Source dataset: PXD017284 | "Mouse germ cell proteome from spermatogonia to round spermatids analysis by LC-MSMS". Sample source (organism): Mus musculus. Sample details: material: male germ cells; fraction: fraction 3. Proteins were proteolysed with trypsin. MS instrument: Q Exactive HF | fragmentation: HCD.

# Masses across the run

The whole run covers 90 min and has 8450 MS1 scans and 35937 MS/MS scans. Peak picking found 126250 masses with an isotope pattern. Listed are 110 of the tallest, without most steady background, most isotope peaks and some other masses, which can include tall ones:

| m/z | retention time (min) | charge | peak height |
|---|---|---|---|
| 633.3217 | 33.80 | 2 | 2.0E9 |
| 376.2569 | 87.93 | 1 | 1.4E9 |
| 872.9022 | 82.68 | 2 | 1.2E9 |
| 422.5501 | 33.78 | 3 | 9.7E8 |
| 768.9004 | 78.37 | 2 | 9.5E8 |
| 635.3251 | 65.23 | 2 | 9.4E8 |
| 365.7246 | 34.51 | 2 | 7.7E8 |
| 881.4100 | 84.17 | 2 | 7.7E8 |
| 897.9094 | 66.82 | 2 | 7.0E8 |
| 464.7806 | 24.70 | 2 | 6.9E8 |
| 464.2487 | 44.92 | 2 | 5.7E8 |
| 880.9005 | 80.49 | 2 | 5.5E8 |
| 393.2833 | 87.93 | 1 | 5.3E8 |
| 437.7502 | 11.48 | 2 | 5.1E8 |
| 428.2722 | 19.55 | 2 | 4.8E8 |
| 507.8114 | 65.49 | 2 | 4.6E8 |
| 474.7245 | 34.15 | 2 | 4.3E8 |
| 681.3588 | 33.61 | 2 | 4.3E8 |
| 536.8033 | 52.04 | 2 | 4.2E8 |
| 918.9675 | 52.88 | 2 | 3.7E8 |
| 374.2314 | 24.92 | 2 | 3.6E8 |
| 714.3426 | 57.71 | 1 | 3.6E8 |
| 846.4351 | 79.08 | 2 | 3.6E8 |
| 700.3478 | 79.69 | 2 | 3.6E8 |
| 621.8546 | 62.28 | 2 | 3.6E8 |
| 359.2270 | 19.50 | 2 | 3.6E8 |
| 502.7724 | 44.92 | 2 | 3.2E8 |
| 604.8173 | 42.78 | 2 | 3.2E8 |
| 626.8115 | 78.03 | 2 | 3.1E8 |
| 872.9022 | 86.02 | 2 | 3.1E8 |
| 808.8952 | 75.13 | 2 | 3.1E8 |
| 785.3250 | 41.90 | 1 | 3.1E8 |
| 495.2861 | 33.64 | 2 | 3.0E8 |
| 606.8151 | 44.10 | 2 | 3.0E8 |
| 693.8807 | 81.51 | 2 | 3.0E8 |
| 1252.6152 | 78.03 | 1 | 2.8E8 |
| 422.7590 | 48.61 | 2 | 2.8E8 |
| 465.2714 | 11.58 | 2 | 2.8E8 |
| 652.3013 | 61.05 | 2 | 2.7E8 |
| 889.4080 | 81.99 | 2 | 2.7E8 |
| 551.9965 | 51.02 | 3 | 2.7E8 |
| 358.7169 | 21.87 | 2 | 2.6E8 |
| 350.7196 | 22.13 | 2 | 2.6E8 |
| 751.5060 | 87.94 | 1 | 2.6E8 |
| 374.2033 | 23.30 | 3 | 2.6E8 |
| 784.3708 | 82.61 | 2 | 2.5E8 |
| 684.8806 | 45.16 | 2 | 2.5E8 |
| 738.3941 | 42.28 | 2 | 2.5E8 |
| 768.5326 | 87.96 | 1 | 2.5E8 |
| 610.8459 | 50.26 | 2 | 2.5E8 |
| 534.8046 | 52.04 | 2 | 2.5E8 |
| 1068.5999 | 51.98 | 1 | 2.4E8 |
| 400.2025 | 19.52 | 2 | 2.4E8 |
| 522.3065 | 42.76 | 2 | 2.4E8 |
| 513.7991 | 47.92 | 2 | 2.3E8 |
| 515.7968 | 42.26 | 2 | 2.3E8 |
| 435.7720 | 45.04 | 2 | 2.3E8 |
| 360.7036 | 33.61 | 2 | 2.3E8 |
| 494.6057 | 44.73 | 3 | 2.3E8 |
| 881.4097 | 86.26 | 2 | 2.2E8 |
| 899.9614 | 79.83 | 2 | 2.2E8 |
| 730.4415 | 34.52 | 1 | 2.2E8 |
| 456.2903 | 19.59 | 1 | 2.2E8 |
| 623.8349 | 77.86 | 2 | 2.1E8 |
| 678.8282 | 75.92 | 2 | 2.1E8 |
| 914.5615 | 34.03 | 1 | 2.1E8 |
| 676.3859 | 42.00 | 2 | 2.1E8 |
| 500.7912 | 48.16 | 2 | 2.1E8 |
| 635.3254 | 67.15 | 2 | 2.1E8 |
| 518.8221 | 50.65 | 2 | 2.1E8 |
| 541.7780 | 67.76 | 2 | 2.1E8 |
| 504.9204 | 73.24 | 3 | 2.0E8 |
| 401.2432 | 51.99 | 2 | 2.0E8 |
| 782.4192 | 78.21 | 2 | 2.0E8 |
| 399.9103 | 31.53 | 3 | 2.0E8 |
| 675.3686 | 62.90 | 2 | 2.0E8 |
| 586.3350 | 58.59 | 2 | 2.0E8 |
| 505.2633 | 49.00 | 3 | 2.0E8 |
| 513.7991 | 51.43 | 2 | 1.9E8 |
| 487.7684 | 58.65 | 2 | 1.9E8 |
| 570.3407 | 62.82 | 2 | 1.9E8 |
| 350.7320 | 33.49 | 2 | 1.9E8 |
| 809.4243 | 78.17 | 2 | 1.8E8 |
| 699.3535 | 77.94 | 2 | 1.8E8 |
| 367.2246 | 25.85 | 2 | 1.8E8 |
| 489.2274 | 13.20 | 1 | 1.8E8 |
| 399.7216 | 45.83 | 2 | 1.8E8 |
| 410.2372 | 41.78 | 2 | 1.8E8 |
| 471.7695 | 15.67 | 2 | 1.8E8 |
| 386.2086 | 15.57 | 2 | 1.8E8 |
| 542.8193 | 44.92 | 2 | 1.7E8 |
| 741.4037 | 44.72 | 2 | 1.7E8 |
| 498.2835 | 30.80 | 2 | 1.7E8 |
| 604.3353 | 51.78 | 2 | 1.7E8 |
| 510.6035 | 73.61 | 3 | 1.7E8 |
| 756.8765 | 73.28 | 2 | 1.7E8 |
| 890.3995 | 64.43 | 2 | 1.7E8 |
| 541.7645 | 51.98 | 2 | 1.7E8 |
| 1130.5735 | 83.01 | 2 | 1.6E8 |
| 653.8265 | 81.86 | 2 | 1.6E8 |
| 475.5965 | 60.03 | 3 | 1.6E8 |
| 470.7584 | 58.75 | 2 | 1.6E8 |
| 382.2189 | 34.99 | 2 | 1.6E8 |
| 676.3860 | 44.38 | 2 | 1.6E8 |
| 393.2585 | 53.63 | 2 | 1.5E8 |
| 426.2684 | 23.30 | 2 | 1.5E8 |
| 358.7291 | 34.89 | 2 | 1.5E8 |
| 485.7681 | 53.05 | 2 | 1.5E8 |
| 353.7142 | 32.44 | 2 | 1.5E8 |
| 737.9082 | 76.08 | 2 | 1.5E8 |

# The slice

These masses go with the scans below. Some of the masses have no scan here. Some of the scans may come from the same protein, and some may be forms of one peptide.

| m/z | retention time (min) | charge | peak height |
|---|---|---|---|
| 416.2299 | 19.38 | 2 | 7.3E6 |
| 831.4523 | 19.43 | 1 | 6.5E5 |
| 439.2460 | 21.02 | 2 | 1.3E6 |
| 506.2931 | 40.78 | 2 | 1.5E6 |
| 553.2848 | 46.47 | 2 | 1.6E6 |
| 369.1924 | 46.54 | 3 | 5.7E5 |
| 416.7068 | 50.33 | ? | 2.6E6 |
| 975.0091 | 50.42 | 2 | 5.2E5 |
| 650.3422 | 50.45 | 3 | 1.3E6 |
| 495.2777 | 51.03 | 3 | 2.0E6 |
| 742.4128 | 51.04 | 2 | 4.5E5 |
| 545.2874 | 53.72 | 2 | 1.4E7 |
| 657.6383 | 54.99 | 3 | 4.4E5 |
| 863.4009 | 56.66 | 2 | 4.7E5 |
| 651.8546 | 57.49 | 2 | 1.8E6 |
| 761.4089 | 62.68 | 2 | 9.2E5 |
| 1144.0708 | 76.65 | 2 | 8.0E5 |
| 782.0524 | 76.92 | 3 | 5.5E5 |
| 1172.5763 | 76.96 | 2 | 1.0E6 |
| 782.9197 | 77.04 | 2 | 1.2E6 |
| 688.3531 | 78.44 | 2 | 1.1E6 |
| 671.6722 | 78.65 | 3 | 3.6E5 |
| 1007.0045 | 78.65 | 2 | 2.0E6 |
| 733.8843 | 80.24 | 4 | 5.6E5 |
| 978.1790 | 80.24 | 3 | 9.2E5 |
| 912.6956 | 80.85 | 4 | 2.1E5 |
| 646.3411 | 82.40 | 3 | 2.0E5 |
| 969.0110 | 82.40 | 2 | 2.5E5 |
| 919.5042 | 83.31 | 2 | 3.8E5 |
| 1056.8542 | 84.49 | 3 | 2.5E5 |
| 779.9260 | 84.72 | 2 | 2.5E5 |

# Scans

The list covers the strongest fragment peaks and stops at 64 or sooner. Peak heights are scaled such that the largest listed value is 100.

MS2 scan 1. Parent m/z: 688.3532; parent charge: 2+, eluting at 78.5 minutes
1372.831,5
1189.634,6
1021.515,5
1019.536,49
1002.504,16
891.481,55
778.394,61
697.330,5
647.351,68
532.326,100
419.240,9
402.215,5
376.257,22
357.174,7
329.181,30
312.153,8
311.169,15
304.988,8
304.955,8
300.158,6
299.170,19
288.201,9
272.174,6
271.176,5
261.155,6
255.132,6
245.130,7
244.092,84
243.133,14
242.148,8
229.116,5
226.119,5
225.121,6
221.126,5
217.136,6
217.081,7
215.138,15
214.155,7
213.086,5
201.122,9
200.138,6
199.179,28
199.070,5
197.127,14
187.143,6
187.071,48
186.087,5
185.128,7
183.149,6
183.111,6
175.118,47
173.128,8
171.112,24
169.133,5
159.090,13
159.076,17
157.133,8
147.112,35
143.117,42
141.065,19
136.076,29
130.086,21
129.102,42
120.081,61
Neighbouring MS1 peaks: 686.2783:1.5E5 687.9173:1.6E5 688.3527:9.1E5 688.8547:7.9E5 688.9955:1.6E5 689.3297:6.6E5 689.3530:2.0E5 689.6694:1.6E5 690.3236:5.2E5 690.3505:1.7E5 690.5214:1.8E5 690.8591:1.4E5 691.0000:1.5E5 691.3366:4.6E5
Explained peaks:
  175.118 y1 +R
  288.201 y2 +L
  419.240 y3 +M
  532.326 y4 +L
  647.351 y5 +N(deam)
  778.394 y6 +M
  891.481 y7 +L
  1019.536 y8 +Q
  1189.634 y10 +GL
  187.071 b2 +GE
  244.092 b3 +G
  357.174 b4 +L
  271.176 y2-NH3
  402.215 y3-NH3
  1002.504 y8-NH3
  159.076 a2
  329.181 a4
  143.117 int. GL-CO
  171.112 int. GL
  201.122 int. N(deam)L-CO
  214.155 int. LQ-CO
  217.136 int. LM-CO
  229.116 int. N(deam)L
  242.148 int. LQ
  245.130 int. LM
  299.170 int. GLQ
Rank 1: GEGLQLMN(deam)LMLR (99%)
Source protein: Beta-catenin-like protein 1 (Ctnnbl1, Q9CWL8)

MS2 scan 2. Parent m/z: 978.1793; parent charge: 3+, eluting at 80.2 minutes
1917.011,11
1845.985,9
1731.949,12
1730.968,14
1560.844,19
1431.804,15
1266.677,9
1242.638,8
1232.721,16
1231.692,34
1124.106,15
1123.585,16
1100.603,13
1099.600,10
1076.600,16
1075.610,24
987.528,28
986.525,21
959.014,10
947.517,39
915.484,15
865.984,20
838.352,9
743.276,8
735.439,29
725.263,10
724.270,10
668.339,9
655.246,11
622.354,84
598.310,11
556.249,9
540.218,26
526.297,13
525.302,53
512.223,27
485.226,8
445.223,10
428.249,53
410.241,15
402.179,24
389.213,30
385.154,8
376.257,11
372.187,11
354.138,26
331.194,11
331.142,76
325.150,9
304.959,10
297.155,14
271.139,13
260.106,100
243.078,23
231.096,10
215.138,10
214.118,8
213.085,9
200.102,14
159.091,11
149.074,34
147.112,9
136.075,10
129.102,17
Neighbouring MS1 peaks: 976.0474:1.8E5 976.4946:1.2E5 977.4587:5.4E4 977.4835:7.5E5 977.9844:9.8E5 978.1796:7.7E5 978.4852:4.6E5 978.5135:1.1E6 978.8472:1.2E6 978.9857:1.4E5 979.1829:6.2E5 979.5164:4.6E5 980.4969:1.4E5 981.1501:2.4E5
Explained peaks:
  147.112 y1 +K
  331.194 y3 +PS
  428.249 y4 +P
  525.302 y5 +P
  622.354 y6 +P
  735.439 y7 +L
  947.517 y9 +PD
  1075.610 y10 +K
  1231.692 y12 +GV
  1431.804 y14 +SL
  1560.844 y15 +E
  1730.968 y17 +GI
  865.984 y17(2+)
  1845.985 y18 +N(deam)
  1917.011 y19 +A
  959.014 y19(2+)
  1123.585 y22(2+) +TEV
  260.106 b2 +MQ
  331.142 b3 +A
  402.179 b4 +A
  129.102 y1-H2O
  410.241 y4-H2O
  243.078 b2-NH3
  385.154 b4-NH3
  556.249 b6-H2O
  200.102 int. QA
  213.085 int. PD
  214.118 int. AAA
  215.138 int. TL
  231.096 int. TE
  271.139 int. QAA
Rank 1: MQAAATLTEVAN(deam)GIESLGVKPDLPPPPSK (98%)
Source protein: Host cell factor 1 (Hcfc1, Q61191)

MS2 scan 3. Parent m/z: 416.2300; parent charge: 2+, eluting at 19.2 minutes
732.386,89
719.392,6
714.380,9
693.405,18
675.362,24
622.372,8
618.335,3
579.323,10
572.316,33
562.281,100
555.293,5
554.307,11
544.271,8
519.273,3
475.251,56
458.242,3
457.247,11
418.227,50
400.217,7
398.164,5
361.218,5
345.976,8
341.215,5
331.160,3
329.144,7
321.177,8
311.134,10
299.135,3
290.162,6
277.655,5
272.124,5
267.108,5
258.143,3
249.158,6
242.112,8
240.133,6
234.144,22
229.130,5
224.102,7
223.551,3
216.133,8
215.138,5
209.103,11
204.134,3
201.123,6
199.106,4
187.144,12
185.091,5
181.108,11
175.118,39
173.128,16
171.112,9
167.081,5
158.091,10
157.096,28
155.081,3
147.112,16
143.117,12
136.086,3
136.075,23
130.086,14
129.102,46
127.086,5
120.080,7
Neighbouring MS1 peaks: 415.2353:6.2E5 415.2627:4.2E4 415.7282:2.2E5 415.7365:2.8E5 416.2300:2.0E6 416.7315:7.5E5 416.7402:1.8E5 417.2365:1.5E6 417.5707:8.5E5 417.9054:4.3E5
Explained peaks:
  147.112 y1 +K
  234.144 y2 +S
  321.177 y3 +S
  418.227 y4 +P
  475.251 y5 +G
  562.281 y6 +S
  675.362 y7 +L
  732.386 y8 +G
  157.096 b2 +VG
  130.086 y1-NH3
  216.133 y2-H2O
  400.217 y4-H2O
  544.271 y6-H2O
  714.380 y8-H2O
  129.102 a2
  127.086 int. GP-CO
  143.117 int. GL-CO
  155.081 int. GP
  167.081 int. PS-H2O
  171.112 int. GL
  173.128 int. LS-CO
  185.091 int. PS
  201.123 int. LS
  224.102 int. SGP-H2O
  240.133 int. GLS-H2O
  242.112 int. SGP
  258.143 int. GLS
  272.124 int. PSS
  329.144 int. SGPS
Rank 1: VGLSGPSSK (99%)
Source protein: Host cell factor 1 (Hcfc1, Q61191)

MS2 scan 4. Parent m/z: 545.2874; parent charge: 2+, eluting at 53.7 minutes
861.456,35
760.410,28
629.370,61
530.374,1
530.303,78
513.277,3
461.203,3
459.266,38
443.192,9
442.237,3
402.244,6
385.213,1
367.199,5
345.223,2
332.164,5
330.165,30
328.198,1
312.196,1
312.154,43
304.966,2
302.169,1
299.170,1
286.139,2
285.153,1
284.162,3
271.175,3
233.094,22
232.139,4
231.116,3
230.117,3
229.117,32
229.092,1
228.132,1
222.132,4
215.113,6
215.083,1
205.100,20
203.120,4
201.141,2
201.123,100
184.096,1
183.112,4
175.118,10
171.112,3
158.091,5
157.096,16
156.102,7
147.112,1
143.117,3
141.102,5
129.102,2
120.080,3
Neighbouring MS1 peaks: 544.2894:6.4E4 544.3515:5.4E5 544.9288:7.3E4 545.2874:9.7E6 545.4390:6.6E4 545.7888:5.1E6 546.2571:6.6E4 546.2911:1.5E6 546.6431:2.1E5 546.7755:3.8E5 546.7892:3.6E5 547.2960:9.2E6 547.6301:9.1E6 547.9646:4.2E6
Explained peaks:
  175.118 y1 +R
  232.139 y2 +G
  345.223 y3 +L
  402.244 y4 +G
  459.266 y5 +G
  530.303 y6 +A
  629.370 y7 +V
  760.410 y8 +M
  861.456 y9 +T
  229.117 b2 +DI
  330.165 b3 +T
  461.203 b4 +M
  158.091 y1-NH3
  215.113 y2-NH3
  328.198 y3-NH3
  442.237 y5-NH3
  513.277 y6-NH3
  312.154 b3-H2O
  443.192 b4-H2O
  201.123 a2
  302.169 a3
  143.117 int. VA-CO
  171.112 int. VA
  203.120 int. MV-CO
  205.100 int. TM-CO
  215.083 int. TM-H2O
  228.132 int. VAG
  231.116 int. MV
  233.094 int. TM
  285.153 int. VAGG
  299.170 int. AGGL
  332.164 int. TMV
Rank 1: DITMVAGGLGR (99%)
Source protein: V-type proton ATPase subunit S1 (Atp6ap1, Q9R1Q9)

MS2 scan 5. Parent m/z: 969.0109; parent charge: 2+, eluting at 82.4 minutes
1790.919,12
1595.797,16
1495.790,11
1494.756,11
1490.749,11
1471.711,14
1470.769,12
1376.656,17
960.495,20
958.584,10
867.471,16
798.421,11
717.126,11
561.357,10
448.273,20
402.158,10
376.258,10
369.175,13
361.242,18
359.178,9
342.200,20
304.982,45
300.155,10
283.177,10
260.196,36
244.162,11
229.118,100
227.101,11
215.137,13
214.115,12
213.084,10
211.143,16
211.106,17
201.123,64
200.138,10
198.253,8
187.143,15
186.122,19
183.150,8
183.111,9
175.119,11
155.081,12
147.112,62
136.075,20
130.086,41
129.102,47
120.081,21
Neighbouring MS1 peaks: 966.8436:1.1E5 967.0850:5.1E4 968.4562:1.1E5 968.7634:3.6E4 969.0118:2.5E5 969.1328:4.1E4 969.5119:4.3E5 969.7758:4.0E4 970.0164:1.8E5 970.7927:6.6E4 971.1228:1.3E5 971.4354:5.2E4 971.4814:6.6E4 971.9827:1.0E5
Explained peaks:
  147.112 y1 +K
  260.196 y2 +L
  361.242 y3 +T
  448.273 y4 +S
  561.357 y5 +L
  958.584 y9
  1494.756 y14
  1595.797 y15 +T
  798.421 y15(2+)
  229.118 b2 +EV
  342.200 b3 +L
  1376.656 b13
  1790.919 b17
  129.102 y1-H2O
  130.086 y1-NH3
  211.106 b2-H2O
  1471.711 b14-H2O
  201.123 a2
  960.495 parent-NH3(2+)
  187.143 int. LT-CO
  215.137 int. LT
Rank 1: EVLTGNDEVIGQVLSTLK, carrying a sodium ion in place of a proton (+21.982 Da) at an undetermined site (90%)
Source protein: V-type proton ATPase subunit S1 (Atp6ap1, Q9R1Q9)

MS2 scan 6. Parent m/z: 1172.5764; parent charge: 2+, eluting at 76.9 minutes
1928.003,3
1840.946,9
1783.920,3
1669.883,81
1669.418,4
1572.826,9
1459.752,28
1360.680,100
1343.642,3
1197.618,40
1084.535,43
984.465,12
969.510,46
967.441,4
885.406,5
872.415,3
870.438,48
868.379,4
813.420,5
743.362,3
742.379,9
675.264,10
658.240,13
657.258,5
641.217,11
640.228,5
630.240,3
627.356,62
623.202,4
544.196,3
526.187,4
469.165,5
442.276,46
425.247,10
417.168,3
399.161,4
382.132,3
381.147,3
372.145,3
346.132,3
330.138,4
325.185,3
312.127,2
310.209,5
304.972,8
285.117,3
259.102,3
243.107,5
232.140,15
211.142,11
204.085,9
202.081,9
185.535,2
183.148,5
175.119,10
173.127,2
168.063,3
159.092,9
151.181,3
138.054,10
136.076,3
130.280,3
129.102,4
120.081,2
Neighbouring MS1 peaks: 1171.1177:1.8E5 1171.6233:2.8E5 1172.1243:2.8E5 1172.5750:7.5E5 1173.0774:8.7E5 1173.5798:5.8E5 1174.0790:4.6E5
Explained peaks:
  175.119 y1 +R
  232.140 y2 +G
  442.276 y4 +PL
  627.356 y6 +GQ
  742.379 y7 +D
  813.420 y8 +A
  870.438 y9 +G
  969.510 y10 +V
  1084.535 y11 +D
  1197.618 y12 +L
  1360.680 y13 +Y
  1459.752 y14 +V
  1572.826 y15 +L
  1669.883 y16 +P
  1783.920 y17 +N
  1840.946 y18 +G
  1928.003 y19 +S
  243.107 b3 +GAN
  330.138 b4 +S
  417.168 b5 +S
  675.264 b8 +SGN
  885.406 b10 +PL
  984.465 b11 +V
  425.247 y4-NH3
  1343.642 y13-NH3
  312.127 b4-H2O
  399.161 b5-H2O
  544.196 b7-NH3
  657.258 b8-H2O
  658.240 b8-NH3
  868.379 b10-NH3
  967.441 b11-NH3
  183.148 int. PL-CO
  202.081 int. NS
  211.142 int. PL
  259.102 int. SGN
  310.209 int. PLV
  325.185 int. NPL
  346.132 int. SSGN
  136.076 imm(Y)
Rank 1: GANSSSGNPLVYLDVGADGQPLGR (99%)
Source protein: Peptidyl-prolyl cis-trans isomerase F, mitochondrial (Ppif, Q99KR7)

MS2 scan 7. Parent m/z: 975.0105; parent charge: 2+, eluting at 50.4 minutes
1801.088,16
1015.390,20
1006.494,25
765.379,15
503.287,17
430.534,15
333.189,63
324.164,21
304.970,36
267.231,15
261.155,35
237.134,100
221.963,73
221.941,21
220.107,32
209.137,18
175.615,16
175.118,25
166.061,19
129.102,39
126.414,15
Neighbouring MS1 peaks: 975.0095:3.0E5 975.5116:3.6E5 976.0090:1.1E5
Explained peaks:
  261.155 y2 +NK
  503.287 y4 +EL
  237.134 b2 +VH
  324.164 b3 +S
  765.379 b7
  1006.494 b9 +LQ
  129.102 y1-H2O
  209.137 a2
Rank 1: VHSQGQQLQQLQAELNK (90%)
Source protein: Sperm-associated antigen 4 protein (Spag4, Q9JJF2)

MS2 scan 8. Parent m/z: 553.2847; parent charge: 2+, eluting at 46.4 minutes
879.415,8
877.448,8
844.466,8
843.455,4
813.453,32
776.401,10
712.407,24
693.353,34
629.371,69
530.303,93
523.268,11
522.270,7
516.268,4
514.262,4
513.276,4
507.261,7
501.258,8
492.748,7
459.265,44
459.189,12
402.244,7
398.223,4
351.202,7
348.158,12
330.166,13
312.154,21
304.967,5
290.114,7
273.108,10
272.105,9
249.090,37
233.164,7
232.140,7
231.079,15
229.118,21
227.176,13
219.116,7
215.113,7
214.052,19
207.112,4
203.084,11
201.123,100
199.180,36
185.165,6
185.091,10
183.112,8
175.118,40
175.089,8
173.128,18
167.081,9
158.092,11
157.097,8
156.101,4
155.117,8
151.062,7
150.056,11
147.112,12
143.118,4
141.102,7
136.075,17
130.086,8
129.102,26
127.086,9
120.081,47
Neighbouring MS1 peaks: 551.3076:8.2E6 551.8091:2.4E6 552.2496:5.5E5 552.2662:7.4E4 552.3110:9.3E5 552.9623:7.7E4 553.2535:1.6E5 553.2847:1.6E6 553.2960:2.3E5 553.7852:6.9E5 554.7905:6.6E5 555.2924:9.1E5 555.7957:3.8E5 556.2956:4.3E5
Compared with scan 4, this peptide measures about 15.99 Da heavier. Recurring here: that scan's b2, b3, y1, y2, y4, y5, y6 and y7. Shifted by that mass: that scan's y8 to 776.401, y9 to 877.448.
Explained peaks:
  175.118 y1 +R
  232.140 y2 +G
  402.244 y4 +GL
  459.265 y5 +G
  530.303 y6 +A
  629.371 y7 +V
  776.401 y8 +M(ox)
  877.448 y9 +T
  229.118 b2 +DI
  330.166 b3 +T
  158.092 y1-NH3
  215.113 y2-NH3
  513.276 y6-NH3
  712.407 y8-CH4SO
  813.453 y9-CH4SO
  312.154 b3-H2O
  459.189 b4-H2O
  201.123 a2
  231.079 int. TM(ox)-H2O
  249.090 int. TM(ox)
  348.158 int. TM(ox)V
Rank 1: DITM(ox)VAGGLGR (99%)
Source protein: V-type proton ATPase subunit S1 (Atp6ap1, Q9R1Q9)

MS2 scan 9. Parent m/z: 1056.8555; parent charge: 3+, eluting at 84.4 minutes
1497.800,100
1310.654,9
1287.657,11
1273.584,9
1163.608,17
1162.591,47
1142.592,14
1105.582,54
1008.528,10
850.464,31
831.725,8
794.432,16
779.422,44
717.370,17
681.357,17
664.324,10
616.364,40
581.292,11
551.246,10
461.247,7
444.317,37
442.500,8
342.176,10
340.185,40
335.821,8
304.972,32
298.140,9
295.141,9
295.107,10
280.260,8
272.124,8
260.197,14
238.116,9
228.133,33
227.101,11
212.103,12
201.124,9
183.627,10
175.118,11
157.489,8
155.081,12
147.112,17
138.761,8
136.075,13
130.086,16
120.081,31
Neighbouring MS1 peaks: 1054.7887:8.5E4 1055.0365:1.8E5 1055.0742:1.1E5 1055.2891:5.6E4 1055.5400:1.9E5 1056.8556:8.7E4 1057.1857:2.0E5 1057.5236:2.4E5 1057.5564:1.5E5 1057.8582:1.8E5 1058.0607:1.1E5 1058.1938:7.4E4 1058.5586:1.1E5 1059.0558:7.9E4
Explained peaks:
  147.112 y1 +K
  260.197 y2 +I
  444.317 y4 +AL
  616.364 y6 +GN(deam)
  779.422 y7 +Y
  850.464 y8 +A
  1008.528 y10 +GT
  1105.582 y11 +P
  1162.591 y12 +G
  228.133 b2 +IN
  342.176 b3 +N
  681.357 b6 +PEL
  794.432 b7 +L
  1142.592 b10 +GQY
  130.086 y1-NH3
  551.246 b5-NH3
  664.324 b6-NH3
  155.081 int. GP
  212.103 int. NP
  227.101 int. PE
  340.185 int. PEL
  120.081 imm(F)
  136.075 imm(Y)
Rank 1: INNPELLGQYMIDAGTEFGPGTAYGN(deam)ALIK (90%)
Source protein: Endophilin-B1 (Sh3glb1, Q9JK48)

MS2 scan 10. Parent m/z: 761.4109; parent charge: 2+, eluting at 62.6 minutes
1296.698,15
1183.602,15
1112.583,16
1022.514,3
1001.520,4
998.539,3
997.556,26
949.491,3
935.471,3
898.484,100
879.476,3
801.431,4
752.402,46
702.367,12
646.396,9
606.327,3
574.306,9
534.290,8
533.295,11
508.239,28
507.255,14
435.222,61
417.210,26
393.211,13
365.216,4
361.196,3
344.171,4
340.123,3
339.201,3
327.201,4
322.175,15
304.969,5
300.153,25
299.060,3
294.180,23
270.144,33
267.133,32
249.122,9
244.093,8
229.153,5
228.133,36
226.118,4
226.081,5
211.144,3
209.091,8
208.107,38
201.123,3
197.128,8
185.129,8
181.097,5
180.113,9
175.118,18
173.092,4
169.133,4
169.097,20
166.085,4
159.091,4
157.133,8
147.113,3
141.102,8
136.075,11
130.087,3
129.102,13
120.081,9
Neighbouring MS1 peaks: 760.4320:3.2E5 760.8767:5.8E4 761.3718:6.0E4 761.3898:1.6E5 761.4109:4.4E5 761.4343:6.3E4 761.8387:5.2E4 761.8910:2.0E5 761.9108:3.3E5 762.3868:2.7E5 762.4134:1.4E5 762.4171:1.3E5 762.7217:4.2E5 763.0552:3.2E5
Explained peaks:
  175.118 y1 +R
  361.196 y2 +W
  574.306 y5 +GGV
  702.367 y6 +Q
  801.431 y7 +V
  898.484 y8 +P
  997.556 y9 +V
  1112.583 y10 +D
  1183.602 y11 +A
  1296.698 y12 +L
  226.118 b2 +QP
  339.201 b3 +L
  344.171 y2-NH3
  208.107 b2-H2O
  209.091 b2-NH3
  322.175 b3-NH3
  393.211 b4-NH3
  507.255 b5-H2O
  508.239 b5-NH3
  606.327 b6-H2O
  752.402 parent-H2O(2+)
  157.133 int. LA-CO
  169.133 int. VP-CO
  185.129 int. LA
  197.128 int. VP
  211.144 int. PL
  228.133 int. VQ
  300.153 int. LAD
  159.091 imm(W)
Rank 1: QPLADVPVQGGVWR (99%)
Source protein: Diphthine methyltransferase (Dph7, Q9CYU6)

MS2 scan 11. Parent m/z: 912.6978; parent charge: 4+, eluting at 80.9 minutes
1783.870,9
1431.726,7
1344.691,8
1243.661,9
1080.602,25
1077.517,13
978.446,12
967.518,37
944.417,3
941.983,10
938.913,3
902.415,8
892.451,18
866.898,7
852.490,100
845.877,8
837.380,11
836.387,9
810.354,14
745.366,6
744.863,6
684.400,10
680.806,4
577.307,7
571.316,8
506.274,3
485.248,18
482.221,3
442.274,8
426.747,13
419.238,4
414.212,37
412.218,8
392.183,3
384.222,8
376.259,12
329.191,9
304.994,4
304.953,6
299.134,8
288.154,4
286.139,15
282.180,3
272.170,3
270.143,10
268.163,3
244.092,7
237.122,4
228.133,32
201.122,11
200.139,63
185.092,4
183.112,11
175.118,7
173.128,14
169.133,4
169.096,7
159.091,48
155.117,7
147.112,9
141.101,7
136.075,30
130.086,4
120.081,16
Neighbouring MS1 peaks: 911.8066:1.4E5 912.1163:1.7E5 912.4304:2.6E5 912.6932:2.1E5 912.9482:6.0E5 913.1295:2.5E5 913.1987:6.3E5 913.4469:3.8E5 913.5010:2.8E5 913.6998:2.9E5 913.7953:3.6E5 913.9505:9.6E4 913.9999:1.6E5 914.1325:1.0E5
Explained peaks:
  175.118 y1 +R
  272.170 y2 +P
  329.191 y3 +G
  442.274 y4 +L
  571.316 y5 +E
  684.400 y6 +L
  852.490 y8 +PA
  426.747 y8(2+)
  967.518 y9 +D
  1080.602 y10 +L
  1243.661 y11 +Y
  1431.726 y13 +ST
  228.133 b2 +NL
  414.212 b3 +W
  485.248 b4 +A
  200.139 a2
  141.101 int. AP-CO
  169.096 int. AP
  173.128 int. LS-CO
  183.112 int. LS-H2O
  201.122 int. LS
  268.163 int. APV
  282.180 int. PAL
  286.139 int. VAD
  136.075 imm(Y)
  159.091 imm(W)
Rank 1: NLWAPVADTHEGHITSDMQLSTYLDPALELGPR (90%)
Source protein: V-type proton ATPase subunit S1 (Atp6ap1, Q9R1Q9)

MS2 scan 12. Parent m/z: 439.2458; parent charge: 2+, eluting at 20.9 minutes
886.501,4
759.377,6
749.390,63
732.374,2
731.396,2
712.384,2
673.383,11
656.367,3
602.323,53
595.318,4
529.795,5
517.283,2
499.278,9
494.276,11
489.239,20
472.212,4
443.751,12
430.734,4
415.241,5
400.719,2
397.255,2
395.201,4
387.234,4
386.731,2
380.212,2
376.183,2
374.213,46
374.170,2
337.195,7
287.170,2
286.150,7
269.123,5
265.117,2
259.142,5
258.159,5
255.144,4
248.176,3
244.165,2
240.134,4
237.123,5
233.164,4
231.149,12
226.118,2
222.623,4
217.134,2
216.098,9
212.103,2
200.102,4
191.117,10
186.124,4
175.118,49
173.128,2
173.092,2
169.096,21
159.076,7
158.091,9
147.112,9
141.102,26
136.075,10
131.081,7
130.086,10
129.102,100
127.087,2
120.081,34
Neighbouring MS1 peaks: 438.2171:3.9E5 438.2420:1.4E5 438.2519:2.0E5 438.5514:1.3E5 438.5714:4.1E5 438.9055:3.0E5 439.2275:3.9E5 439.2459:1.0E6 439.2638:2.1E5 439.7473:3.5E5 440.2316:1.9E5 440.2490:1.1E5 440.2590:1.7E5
Explained peaks:
  175.118 y1 +R
  374.213 y3 +AQ
  489.239 y4 +D
  602.323 y5 +L
  749.390 y6 +F
  158.091 y1-NH3
  286.150 y2-NH3
  472.212 y4-NH3
  258.159 b2-H2O
  259.142 b2-NH3
  248.176 a2
  430.734 parent-NH3(2+)
  200.102 int. AQ
  376.183 int. FLD
  120.081 imm(F)
Rank 1: KFLDAQR (99%)
Source protein: Vacuolar protein sorting-associated protein 11 homolog (Vps11, Q91W86)

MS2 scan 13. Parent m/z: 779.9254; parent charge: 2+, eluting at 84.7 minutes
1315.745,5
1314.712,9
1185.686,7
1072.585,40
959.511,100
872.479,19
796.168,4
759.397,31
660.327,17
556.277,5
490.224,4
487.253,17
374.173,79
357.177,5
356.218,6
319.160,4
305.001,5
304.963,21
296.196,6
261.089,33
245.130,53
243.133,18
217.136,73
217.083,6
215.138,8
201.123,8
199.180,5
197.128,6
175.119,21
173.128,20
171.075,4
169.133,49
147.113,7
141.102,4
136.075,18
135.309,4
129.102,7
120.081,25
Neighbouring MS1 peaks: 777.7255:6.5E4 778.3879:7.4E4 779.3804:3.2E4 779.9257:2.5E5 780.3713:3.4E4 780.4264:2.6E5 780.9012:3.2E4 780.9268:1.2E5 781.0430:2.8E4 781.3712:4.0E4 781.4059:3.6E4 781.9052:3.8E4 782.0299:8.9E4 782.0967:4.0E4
Explained peaks:
  175.119 y1 +R
  660.327 y5
  759.397 y6 +V
  872.479 y7 +L
  959.511 y8 +S
  1072.585 y9 +I
  1185.686 y10 +L
  1314.712 y11 +E
  245.130 b2 +LM
  374.173 b3 +E
  487.253 b4 +L
  217.136 a2
  173.128 int. IS-CO
  201.123 int. IS
  215.138 int. EL-CO
  243.133 int. EL
  261.089 int. ME
  356.218 int. ELI
  357.177 int. VQE
Rank 1: LMELISLVQEVER (99%)
Source protein: E3 ubiquitin-protein ligase TRIM37 (Trim37, Q6PCX9)

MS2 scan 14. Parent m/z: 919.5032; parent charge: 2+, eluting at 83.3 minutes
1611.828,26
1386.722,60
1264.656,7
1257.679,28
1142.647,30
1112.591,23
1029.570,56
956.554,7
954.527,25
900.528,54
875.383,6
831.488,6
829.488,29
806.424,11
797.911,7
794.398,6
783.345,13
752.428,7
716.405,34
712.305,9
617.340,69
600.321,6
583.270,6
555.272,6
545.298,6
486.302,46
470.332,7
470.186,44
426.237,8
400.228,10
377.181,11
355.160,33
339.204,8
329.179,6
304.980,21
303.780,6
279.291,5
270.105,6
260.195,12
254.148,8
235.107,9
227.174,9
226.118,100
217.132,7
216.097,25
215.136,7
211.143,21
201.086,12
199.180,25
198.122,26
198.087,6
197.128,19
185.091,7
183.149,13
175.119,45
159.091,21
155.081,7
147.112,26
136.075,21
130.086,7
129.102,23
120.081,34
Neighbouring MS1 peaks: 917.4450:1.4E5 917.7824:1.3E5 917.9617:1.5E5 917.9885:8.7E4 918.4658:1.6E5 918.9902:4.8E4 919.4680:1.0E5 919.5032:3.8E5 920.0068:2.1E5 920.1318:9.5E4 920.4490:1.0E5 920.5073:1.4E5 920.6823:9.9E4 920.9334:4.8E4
Explained peaks:
  175.119 y1 +R
  486.302 y4 +PTL
  617.340 y5 +M
  716.405 y6 +V
  829.488 y7 +L
  900.528 y8 +A
  1029.570 y9 +E
  1142.647 y10 +L
  1257.679 y11 +D
  1386.722 y12 +E
  1611.828 y14 +PQ
  806.424 y14(2+)
  227.174 b2 +LL
  600.321 y5-NH3
  797.911 y14-NH3(2+)
  199.180 a2
  183.149 int. LP-CO
  197.128 int. TL-H2O
  198.122 int. PQ-CO
  201.086 int. EA
  211.143 int. LP
  215.136 int. TL
  226.118 int. PQ
  339.204 int. LPQ
  355.160 int. PQE
  470.186 int. PQED
  583.270 int. PQEDL
  712.305 int. PQEDLE
Rank 1: LLPQEDLEALVMPTLR (99%)
Source protein: Serine/threonine-protein phosphatase 2A 65 kDa regulatory subunit A alpha isoform (Ppp2r1a, Q76MZ3)

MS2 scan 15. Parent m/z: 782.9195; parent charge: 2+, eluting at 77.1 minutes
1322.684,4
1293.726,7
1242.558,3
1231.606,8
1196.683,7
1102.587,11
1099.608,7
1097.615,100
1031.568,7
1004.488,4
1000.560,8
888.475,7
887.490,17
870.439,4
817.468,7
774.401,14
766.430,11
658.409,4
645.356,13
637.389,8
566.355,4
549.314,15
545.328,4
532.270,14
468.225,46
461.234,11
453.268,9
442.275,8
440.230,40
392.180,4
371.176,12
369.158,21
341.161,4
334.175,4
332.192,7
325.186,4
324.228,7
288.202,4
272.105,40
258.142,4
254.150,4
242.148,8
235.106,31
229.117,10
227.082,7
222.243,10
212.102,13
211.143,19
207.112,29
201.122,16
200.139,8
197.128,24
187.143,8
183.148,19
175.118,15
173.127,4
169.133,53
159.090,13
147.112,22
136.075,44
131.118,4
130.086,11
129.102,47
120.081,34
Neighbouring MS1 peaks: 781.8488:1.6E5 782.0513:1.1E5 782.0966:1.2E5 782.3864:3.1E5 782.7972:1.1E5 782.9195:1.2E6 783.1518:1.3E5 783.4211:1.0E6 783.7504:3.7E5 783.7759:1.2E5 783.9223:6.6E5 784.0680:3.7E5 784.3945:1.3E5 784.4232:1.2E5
Explained peaks:
  147.112 y1 +K
  332.192 y3 +GQ
  461.234 y4 +E
  532.270 y5 +A
  645.356 y6 +L
  774.401 y7 +E
  1000.560 y9 +LL
  1097.615 y10 +P
  549.314 y10(2+)
  1196.683 y11 +V
  1293.726 y12 +P
  272.105 b2 +C(pyrocam)K
  369.158 b3 +P
  468.225 b4 +V
  129.102 y1-H2O
  130.086 y1-NH3
  258.142 y2-NH3
  341.161 a3
  440.230 a4
  324.228 int. PLL
  453.268 int. PLLE
  566.355 int. PLLEL
  637.389 int. PLLELA
Rank 1: C(pyrocam)KPVPLLELAEGQK (75%)
Source protein: Protein NEDD1 (Nedd1, P33215), if the peptide is right

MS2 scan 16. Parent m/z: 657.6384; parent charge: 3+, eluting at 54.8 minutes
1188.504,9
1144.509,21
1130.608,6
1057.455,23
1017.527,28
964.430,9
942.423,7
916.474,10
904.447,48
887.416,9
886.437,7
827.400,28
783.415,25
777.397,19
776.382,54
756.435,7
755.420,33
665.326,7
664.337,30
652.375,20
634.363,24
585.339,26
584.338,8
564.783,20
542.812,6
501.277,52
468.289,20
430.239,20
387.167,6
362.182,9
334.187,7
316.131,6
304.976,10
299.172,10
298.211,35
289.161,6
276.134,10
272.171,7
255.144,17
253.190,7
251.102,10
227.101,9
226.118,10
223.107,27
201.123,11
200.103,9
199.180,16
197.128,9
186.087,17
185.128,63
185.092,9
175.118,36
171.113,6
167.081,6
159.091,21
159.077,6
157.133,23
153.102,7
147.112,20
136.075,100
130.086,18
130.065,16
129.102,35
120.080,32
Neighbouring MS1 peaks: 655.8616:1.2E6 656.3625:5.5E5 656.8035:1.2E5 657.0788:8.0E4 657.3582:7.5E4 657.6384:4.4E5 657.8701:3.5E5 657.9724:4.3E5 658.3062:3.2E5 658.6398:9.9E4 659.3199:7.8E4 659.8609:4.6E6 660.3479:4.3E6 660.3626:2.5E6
Explained peaks:
  175.118 y1 +R
  272.171 y2 +P
  430.239 y4 +AS
  501.277 y5 +A
  664.337 y6 +Y
  827.400 y7 +Y
  942.423 y8 +D
  1057.455 y9 +N(deam)
  1188.504 y10 +M
  468.289 b4
  652.375 b6 +PS
  783.415 b7 +M
  1144.509 b10 +MN(deam)D
  255.144 y2-NH3
  634.363 b6-H2O
  755.420 a7
  316.131 int. PSM
  136.075 imm(Y)
Rank 1: RLPTPSMMN(deam)DYYAASPR (99%)
Source protein: Zinc finger protein 638 (Znf638, Q61464)

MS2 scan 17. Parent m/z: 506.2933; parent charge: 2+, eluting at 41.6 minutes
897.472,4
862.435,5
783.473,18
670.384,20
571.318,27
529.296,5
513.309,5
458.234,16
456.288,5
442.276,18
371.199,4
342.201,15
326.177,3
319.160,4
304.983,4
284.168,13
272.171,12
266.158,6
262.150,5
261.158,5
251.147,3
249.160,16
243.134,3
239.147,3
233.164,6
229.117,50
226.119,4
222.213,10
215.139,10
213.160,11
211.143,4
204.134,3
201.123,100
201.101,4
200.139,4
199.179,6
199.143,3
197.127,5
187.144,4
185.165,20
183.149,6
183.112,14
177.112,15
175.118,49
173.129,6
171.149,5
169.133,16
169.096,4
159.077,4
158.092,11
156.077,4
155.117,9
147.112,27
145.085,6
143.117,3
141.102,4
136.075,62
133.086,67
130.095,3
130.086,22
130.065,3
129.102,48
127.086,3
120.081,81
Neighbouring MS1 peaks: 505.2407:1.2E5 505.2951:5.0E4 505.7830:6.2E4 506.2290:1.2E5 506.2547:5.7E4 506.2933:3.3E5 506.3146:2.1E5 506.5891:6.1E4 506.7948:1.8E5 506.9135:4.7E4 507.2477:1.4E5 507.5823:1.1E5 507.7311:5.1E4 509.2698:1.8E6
Explained peaks:
  147.112 y1 +K
  284.168 y2 +H
  371.199 y3 +S
  458.234 y4 +S
  571.318 y5 +L
  670.384 y6 +V
  783.473 y7 +L
  229.117 b2 +DI
  342.201 b3 +L
  129.102 y1-H2O
  130.086 y1-NH3
  266.158 y2-H2O
  201.123 a2
Rank 1: DILVLSSHK (99%)
Source protein: Zinc finger protein 638 (Znf638, Q61464)

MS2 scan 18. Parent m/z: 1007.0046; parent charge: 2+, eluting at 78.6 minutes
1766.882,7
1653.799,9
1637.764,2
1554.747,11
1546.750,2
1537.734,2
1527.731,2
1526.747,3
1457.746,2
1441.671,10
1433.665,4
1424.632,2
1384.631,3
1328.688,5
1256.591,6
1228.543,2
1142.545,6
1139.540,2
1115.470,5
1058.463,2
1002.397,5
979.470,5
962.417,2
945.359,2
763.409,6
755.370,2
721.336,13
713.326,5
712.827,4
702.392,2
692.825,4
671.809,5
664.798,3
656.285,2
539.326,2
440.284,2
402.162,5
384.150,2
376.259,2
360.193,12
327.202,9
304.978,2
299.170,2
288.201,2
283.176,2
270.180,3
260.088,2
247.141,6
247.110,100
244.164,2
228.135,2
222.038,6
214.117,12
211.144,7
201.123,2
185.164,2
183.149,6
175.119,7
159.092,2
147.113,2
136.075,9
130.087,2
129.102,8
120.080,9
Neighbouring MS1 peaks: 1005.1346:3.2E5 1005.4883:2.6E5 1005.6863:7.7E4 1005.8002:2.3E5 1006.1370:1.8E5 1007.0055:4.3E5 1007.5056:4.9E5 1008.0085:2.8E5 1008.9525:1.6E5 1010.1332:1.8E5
Explained peaks:
  247.110 y2 +PM
  360.193 y3 +L
  214.117 b2 +VN
  327.202 b3 +L
  440.284 b4 +I
  763.409 b7 +GEH
  979.470 b9 +TD
  1142.545 b10 +Y
  1256.591 b11 +N
  1384.631 b12 +Q
  692.825 b12(2+)
  1441.671 b13 +G
  721.336 b13(2+)
  1554.747 b14 +L
  1653.799 b15 +V
  1766.882 b16 +L
  1424.632 b13-NH3
  712.827 b13-NH3(2+)
  1537.734 b14-NH3
  1526.747 a14
  183.149 int. LP-CO
  211.144 int. LP
  228.135 int. NL
  270.180 int. GLV
  299.170 int. QGL
  136.075 imm(Y)
  713.326 b13-NH3(2+) isotope
Rank 1: VNLIGEHTDYNQGLVLPM (99%)
Source protein: Galactokinase (Galk1, Q9R0N0)

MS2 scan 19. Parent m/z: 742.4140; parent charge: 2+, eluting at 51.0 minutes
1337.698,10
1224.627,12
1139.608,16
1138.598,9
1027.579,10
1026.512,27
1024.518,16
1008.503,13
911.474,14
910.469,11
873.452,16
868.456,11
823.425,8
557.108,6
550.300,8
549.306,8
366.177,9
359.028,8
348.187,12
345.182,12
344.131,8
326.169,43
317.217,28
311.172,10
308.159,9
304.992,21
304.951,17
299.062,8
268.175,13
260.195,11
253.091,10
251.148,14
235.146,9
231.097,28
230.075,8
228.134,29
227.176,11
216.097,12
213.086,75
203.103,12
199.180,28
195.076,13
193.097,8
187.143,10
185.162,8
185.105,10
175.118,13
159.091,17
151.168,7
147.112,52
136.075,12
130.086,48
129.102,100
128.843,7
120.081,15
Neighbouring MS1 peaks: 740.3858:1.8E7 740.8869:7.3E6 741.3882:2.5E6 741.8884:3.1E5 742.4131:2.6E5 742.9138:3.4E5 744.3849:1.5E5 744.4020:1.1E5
Explained peaks:
  147.112 y1 +K
  260.195 y2 +L
  317.217 y3 +G
  868.456 b7
  1224.627 b10 +LWG
  1337.698 b11 +L
  129.102 y1-H2O
  130.086 y1-NH3
  268.175 b2-NH3
  159.091 imm(W)
Rank 1: KRPEEVELWGLK (90%)
Source protein: Kunitz-type protease inhibitor 1 (Spint1, Q9R097)

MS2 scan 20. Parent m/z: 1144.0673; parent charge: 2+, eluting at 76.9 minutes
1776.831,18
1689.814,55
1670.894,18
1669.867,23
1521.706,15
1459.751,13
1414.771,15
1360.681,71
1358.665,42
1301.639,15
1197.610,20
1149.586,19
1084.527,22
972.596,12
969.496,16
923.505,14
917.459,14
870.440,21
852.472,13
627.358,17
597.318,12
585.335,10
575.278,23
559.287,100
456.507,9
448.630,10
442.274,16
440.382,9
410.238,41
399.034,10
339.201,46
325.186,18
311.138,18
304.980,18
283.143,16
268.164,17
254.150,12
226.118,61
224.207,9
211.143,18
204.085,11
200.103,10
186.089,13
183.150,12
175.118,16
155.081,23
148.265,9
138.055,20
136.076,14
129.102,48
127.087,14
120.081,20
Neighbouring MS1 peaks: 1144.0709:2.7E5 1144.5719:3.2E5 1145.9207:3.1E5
Compared with scan 6, this peptide measures about 57.02 Da lighter. Recurring here: that scan's y6, y9, y10, y11, y12, y13, y14 and y16. Shifted by that mass: that scan's b3 to 186.089 (b2 here).
Explained peaks:
  175.118 y1 +R
  442.274 y4 +PLG
  627.358 y6 +GQ
  870.440 y9 +GAD
  969.496 y10 +V
  1084.527 y11 +D
  1197.610 y12 +L
  1360.681 y13 +Y
  1459.751 y14 +V
  1669.867 y16 +PL
  186.089 b2 +AN
  268.164 int. PLG
  325.186 int. NPL
  339.201 int. QPL
  136.076 imm(Y)
Rank 1: ANSSSGNPLVYLDVGADGQPLGR (99%)
Source protein: Peptidyl-prolyl cis-trans isomerase F, mitochondrial (Ppif, Q99KR7)

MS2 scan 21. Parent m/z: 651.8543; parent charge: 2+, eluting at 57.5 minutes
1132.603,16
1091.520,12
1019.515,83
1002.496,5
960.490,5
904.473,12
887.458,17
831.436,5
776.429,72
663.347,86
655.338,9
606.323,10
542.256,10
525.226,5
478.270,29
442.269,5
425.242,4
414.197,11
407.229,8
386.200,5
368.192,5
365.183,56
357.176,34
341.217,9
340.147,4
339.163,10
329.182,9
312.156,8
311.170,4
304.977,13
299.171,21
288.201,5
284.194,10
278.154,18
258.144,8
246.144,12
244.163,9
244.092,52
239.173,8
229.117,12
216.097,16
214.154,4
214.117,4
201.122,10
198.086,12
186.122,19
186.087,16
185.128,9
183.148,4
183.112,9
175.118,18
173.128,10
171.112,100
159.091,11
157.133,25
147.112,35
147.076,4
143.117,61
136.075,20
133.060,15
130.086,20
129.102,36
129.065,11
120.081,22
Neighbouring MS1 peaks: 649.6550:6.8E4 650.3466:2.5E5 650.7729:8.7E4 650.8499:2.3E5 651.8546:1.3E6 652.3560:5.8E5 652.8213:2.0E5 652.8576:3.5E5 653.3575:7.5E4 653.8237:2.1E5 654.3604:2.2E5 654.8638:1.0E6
Explained peaks:
  147.112 y1 +K
  278.154 y2 +M
  365.183 y3 +S
  478.270 y4 +I
  606.323 y5 +Q
  663.347 y6 +G
  776.429 y7 +I
  1019.515 y9 +N(deam)Q
  1132.603 y10 +L
  171.112 b2 +VA
  284.194 b3 +L
  129.102 y1-H2O
  130.086 y1-NH3
  887.458 y8-NH3
  1002.496 y9-NH3
  143.117 a2
  157.133 int. AL-CO
  173.128 int. IS-CO
  183.112 int. IS-H2O
  185.128 int. AL
  186.087 int. GQ
  201.122 int. IS
  216.097 int. N(deam)Q-CO
  229.117 int. LN(deam)
  244.092 int. N(deam)Q
  299.171 int. QIG
  311.170 int. QIS-H2O
  329.182 int. QIS
  357.176 int. LN(deam)Q
  386.200 int. GQIS
  414.197 int. N(deam)QIG
Rank 1: VALN(deam)QIGQISMK (99%)
Source protein: Ribosome-recycling factor, mitochondrial (Mrrf, Q9D6S7)

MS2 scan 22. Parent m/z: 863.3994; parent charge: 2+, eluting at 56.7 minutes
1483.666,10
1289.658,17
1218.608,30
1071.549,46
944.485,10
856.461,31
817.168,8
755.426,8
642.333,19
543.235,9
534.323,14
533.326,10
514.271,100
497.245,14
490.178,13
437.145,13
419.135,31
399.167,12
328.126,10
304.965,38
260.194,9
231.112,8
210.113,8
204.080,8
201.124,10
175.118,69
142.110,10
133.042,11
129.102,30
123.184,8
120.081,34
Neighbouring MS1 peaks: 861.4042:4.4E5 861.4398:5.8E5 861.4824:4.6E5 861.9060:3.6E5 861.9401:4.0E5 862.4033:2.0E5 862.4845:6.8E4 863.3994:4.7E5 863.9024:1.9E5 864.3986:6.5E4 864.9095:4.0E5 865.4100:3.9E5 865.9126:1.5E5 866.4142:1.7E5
Explained peaks:
  175.118 y1 +R
  514.271 y4 +PQN
  642.333 y5 +Q
  755.426 y6 +L
  856.461 y7 +T
  1071.549 y9 +SQ
  1218.608 y10 +F
  1289.658 y11 +A
  437.145 b3 +EFC(cam)
  497.245 y4-NH3
  419.135 b3-H2O
  490.178 b4-H2O
  120.081 imm(F)
  133.042 imm(C(cam))
Rank 1: EFC(cam)AFSQTLQPQNR (99%)
Source protein: Serine/threonine-protein phosphatase 4 regulatory subunit 3A (Ppp4r3a, Q6P2K6) (or a close relative)

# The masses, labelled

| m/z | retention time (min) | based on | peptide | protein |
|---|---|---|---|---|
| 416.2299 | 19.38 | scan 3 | VGLSGPSSK | Hcfc1 |
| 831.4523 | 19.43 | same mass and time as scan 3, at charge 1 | VGLSGPSSK | Hcfc1 |
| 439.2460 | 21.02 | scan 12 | KFLDAQR | Vps11 |
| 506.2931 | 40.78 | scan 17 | DILVLSSHK | Znf638 |
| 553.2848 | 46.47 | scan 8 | DITM(ox)VAGGLGR | Atp6ap1 |
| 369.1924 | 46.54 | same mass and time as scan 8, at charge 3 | DITM(ox)VAGGLGR | Atp6ap1 |
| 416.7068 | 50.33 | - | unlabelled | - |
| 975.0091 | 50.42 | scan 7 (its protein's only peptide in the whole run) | VHSQGQQLQQLQAELNK | Spag4 (rests on one peptide) |
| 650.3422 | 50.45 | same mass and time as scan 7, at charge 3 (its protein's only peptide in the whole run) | VHSQGQQLQQLQAELNK | Spag4 (rests on one peptide) |
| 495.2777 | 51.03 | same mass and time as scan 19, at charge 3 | KRPEEVELWGLK | Spint1 |
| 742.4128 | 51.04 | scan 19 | KRPEEVELWGLK | Spint1 |
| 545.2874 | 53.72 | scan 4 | DITMVAGGLGR | Atp6ap1 |
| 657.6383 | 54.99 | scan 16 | RLPTPSMMN(deam)DYYAASPR | Znf638 |
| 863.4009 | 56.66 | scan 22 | EFC(cam)AFSQTLQPQNR | Ppp4r3a (or a close relative) |
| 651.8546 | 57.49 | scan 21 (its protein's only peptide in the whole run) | VALN(deam)QIGQISMK | Mrrf (rests on one peptide) |
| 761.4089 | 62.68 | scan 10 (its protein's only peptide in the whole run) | QPLADVPVQGGVWR | Dph7 (rests on one peptide) |
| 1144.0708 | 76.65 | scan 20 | ANSSSGNPLVYLDVGADGQPLGR | Ppif |
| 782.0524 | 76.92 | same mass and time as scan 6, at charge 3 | GANSSSGNPLVYLDVGADGQPLGR | Ppif |
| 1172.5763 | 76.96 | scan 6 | GANSSSGNPLVYLDVGADGQPLGR | Ppif |
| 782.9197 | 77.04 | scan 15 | C(pyrocam)KPVPLLELAEGQK (uncertain) | Nedd1, if the peptide is right |
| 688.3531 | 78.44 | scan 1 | GEGLQLMN(deam)LMLR | Ctnnbl1 |
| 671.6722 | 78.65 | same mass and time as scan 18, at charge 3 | VNLIGEHTDYNQGLVLPM | Galk1 |
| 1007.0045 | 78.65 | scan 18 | VNLIGEHTDYNQGLVLPM | Galk1 |
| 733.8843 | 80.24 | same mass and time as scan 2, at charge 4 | MQAAATLTEVAN(deam)GIESLGVKPDLPPPPSK | Hcfc1 |
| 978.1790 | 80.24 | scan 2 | MQAAATLTEVAN(deam)GIESLGVKPDLPPPPSK | Hcfc1 |
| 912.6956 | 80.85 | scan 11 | NLWAPVADTHEGHITSDMQLSTYLDPALELGPR | Atp6ap1 |
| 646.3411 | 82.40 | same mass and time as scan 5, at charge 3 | EVLTGNDEVIGQVLSTLK and a sodium ion in place of a proton (+21.982 Da), position not fixed by the fragments | Atp6ap1 |
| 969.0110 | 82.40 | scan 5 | EVLTGNDEVIGQVLSTLK with a sodium ion in place of a proton (+21.982 Da) (unlocalised) | Atp6ap1 |
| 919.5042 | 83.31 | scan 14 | LLPQEDLEALVMPTLR | Ppp2r1a |
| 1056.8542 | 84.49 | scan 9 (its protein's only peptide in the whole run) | INNPELLGQYMIDAGTEFGPGTAYGN(deam)ALIK | Sh3glb1 (rests on one peptide) |
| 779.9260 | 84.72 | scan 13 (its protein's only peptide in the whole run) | LMELISLVQEVER | Trim37 (rests on one peptide) |

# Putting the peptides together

- Scans 2 and 3: 2 peptides of Host cell factor 1 (Hcfc1, Q61191). These scans cover residues 1217-1225 and 1785-1813 of its 2045 residues.
- Scans 4, 5, 8 and 11: 3 peptides of V-type proton ATPase subunit S1 (Atp6ap1, Q9R1Q9). These scans cover residues 49-81, 188-205 and 226-236 of its 463 residues.
- Scans 6 and 20: 2 peptides of Peptidyl-prolyl cis-trans isomerase F, mitochondrial (Ppif, Q99KR7). These scans cover residues 37-60 of its 206 residues.
- Scans 16 and 17: 2 peptides of Zinc finger protein 638 (Znf638, Q61464). These scans cover residues 404-420 and 931-939 of its 1960 residues.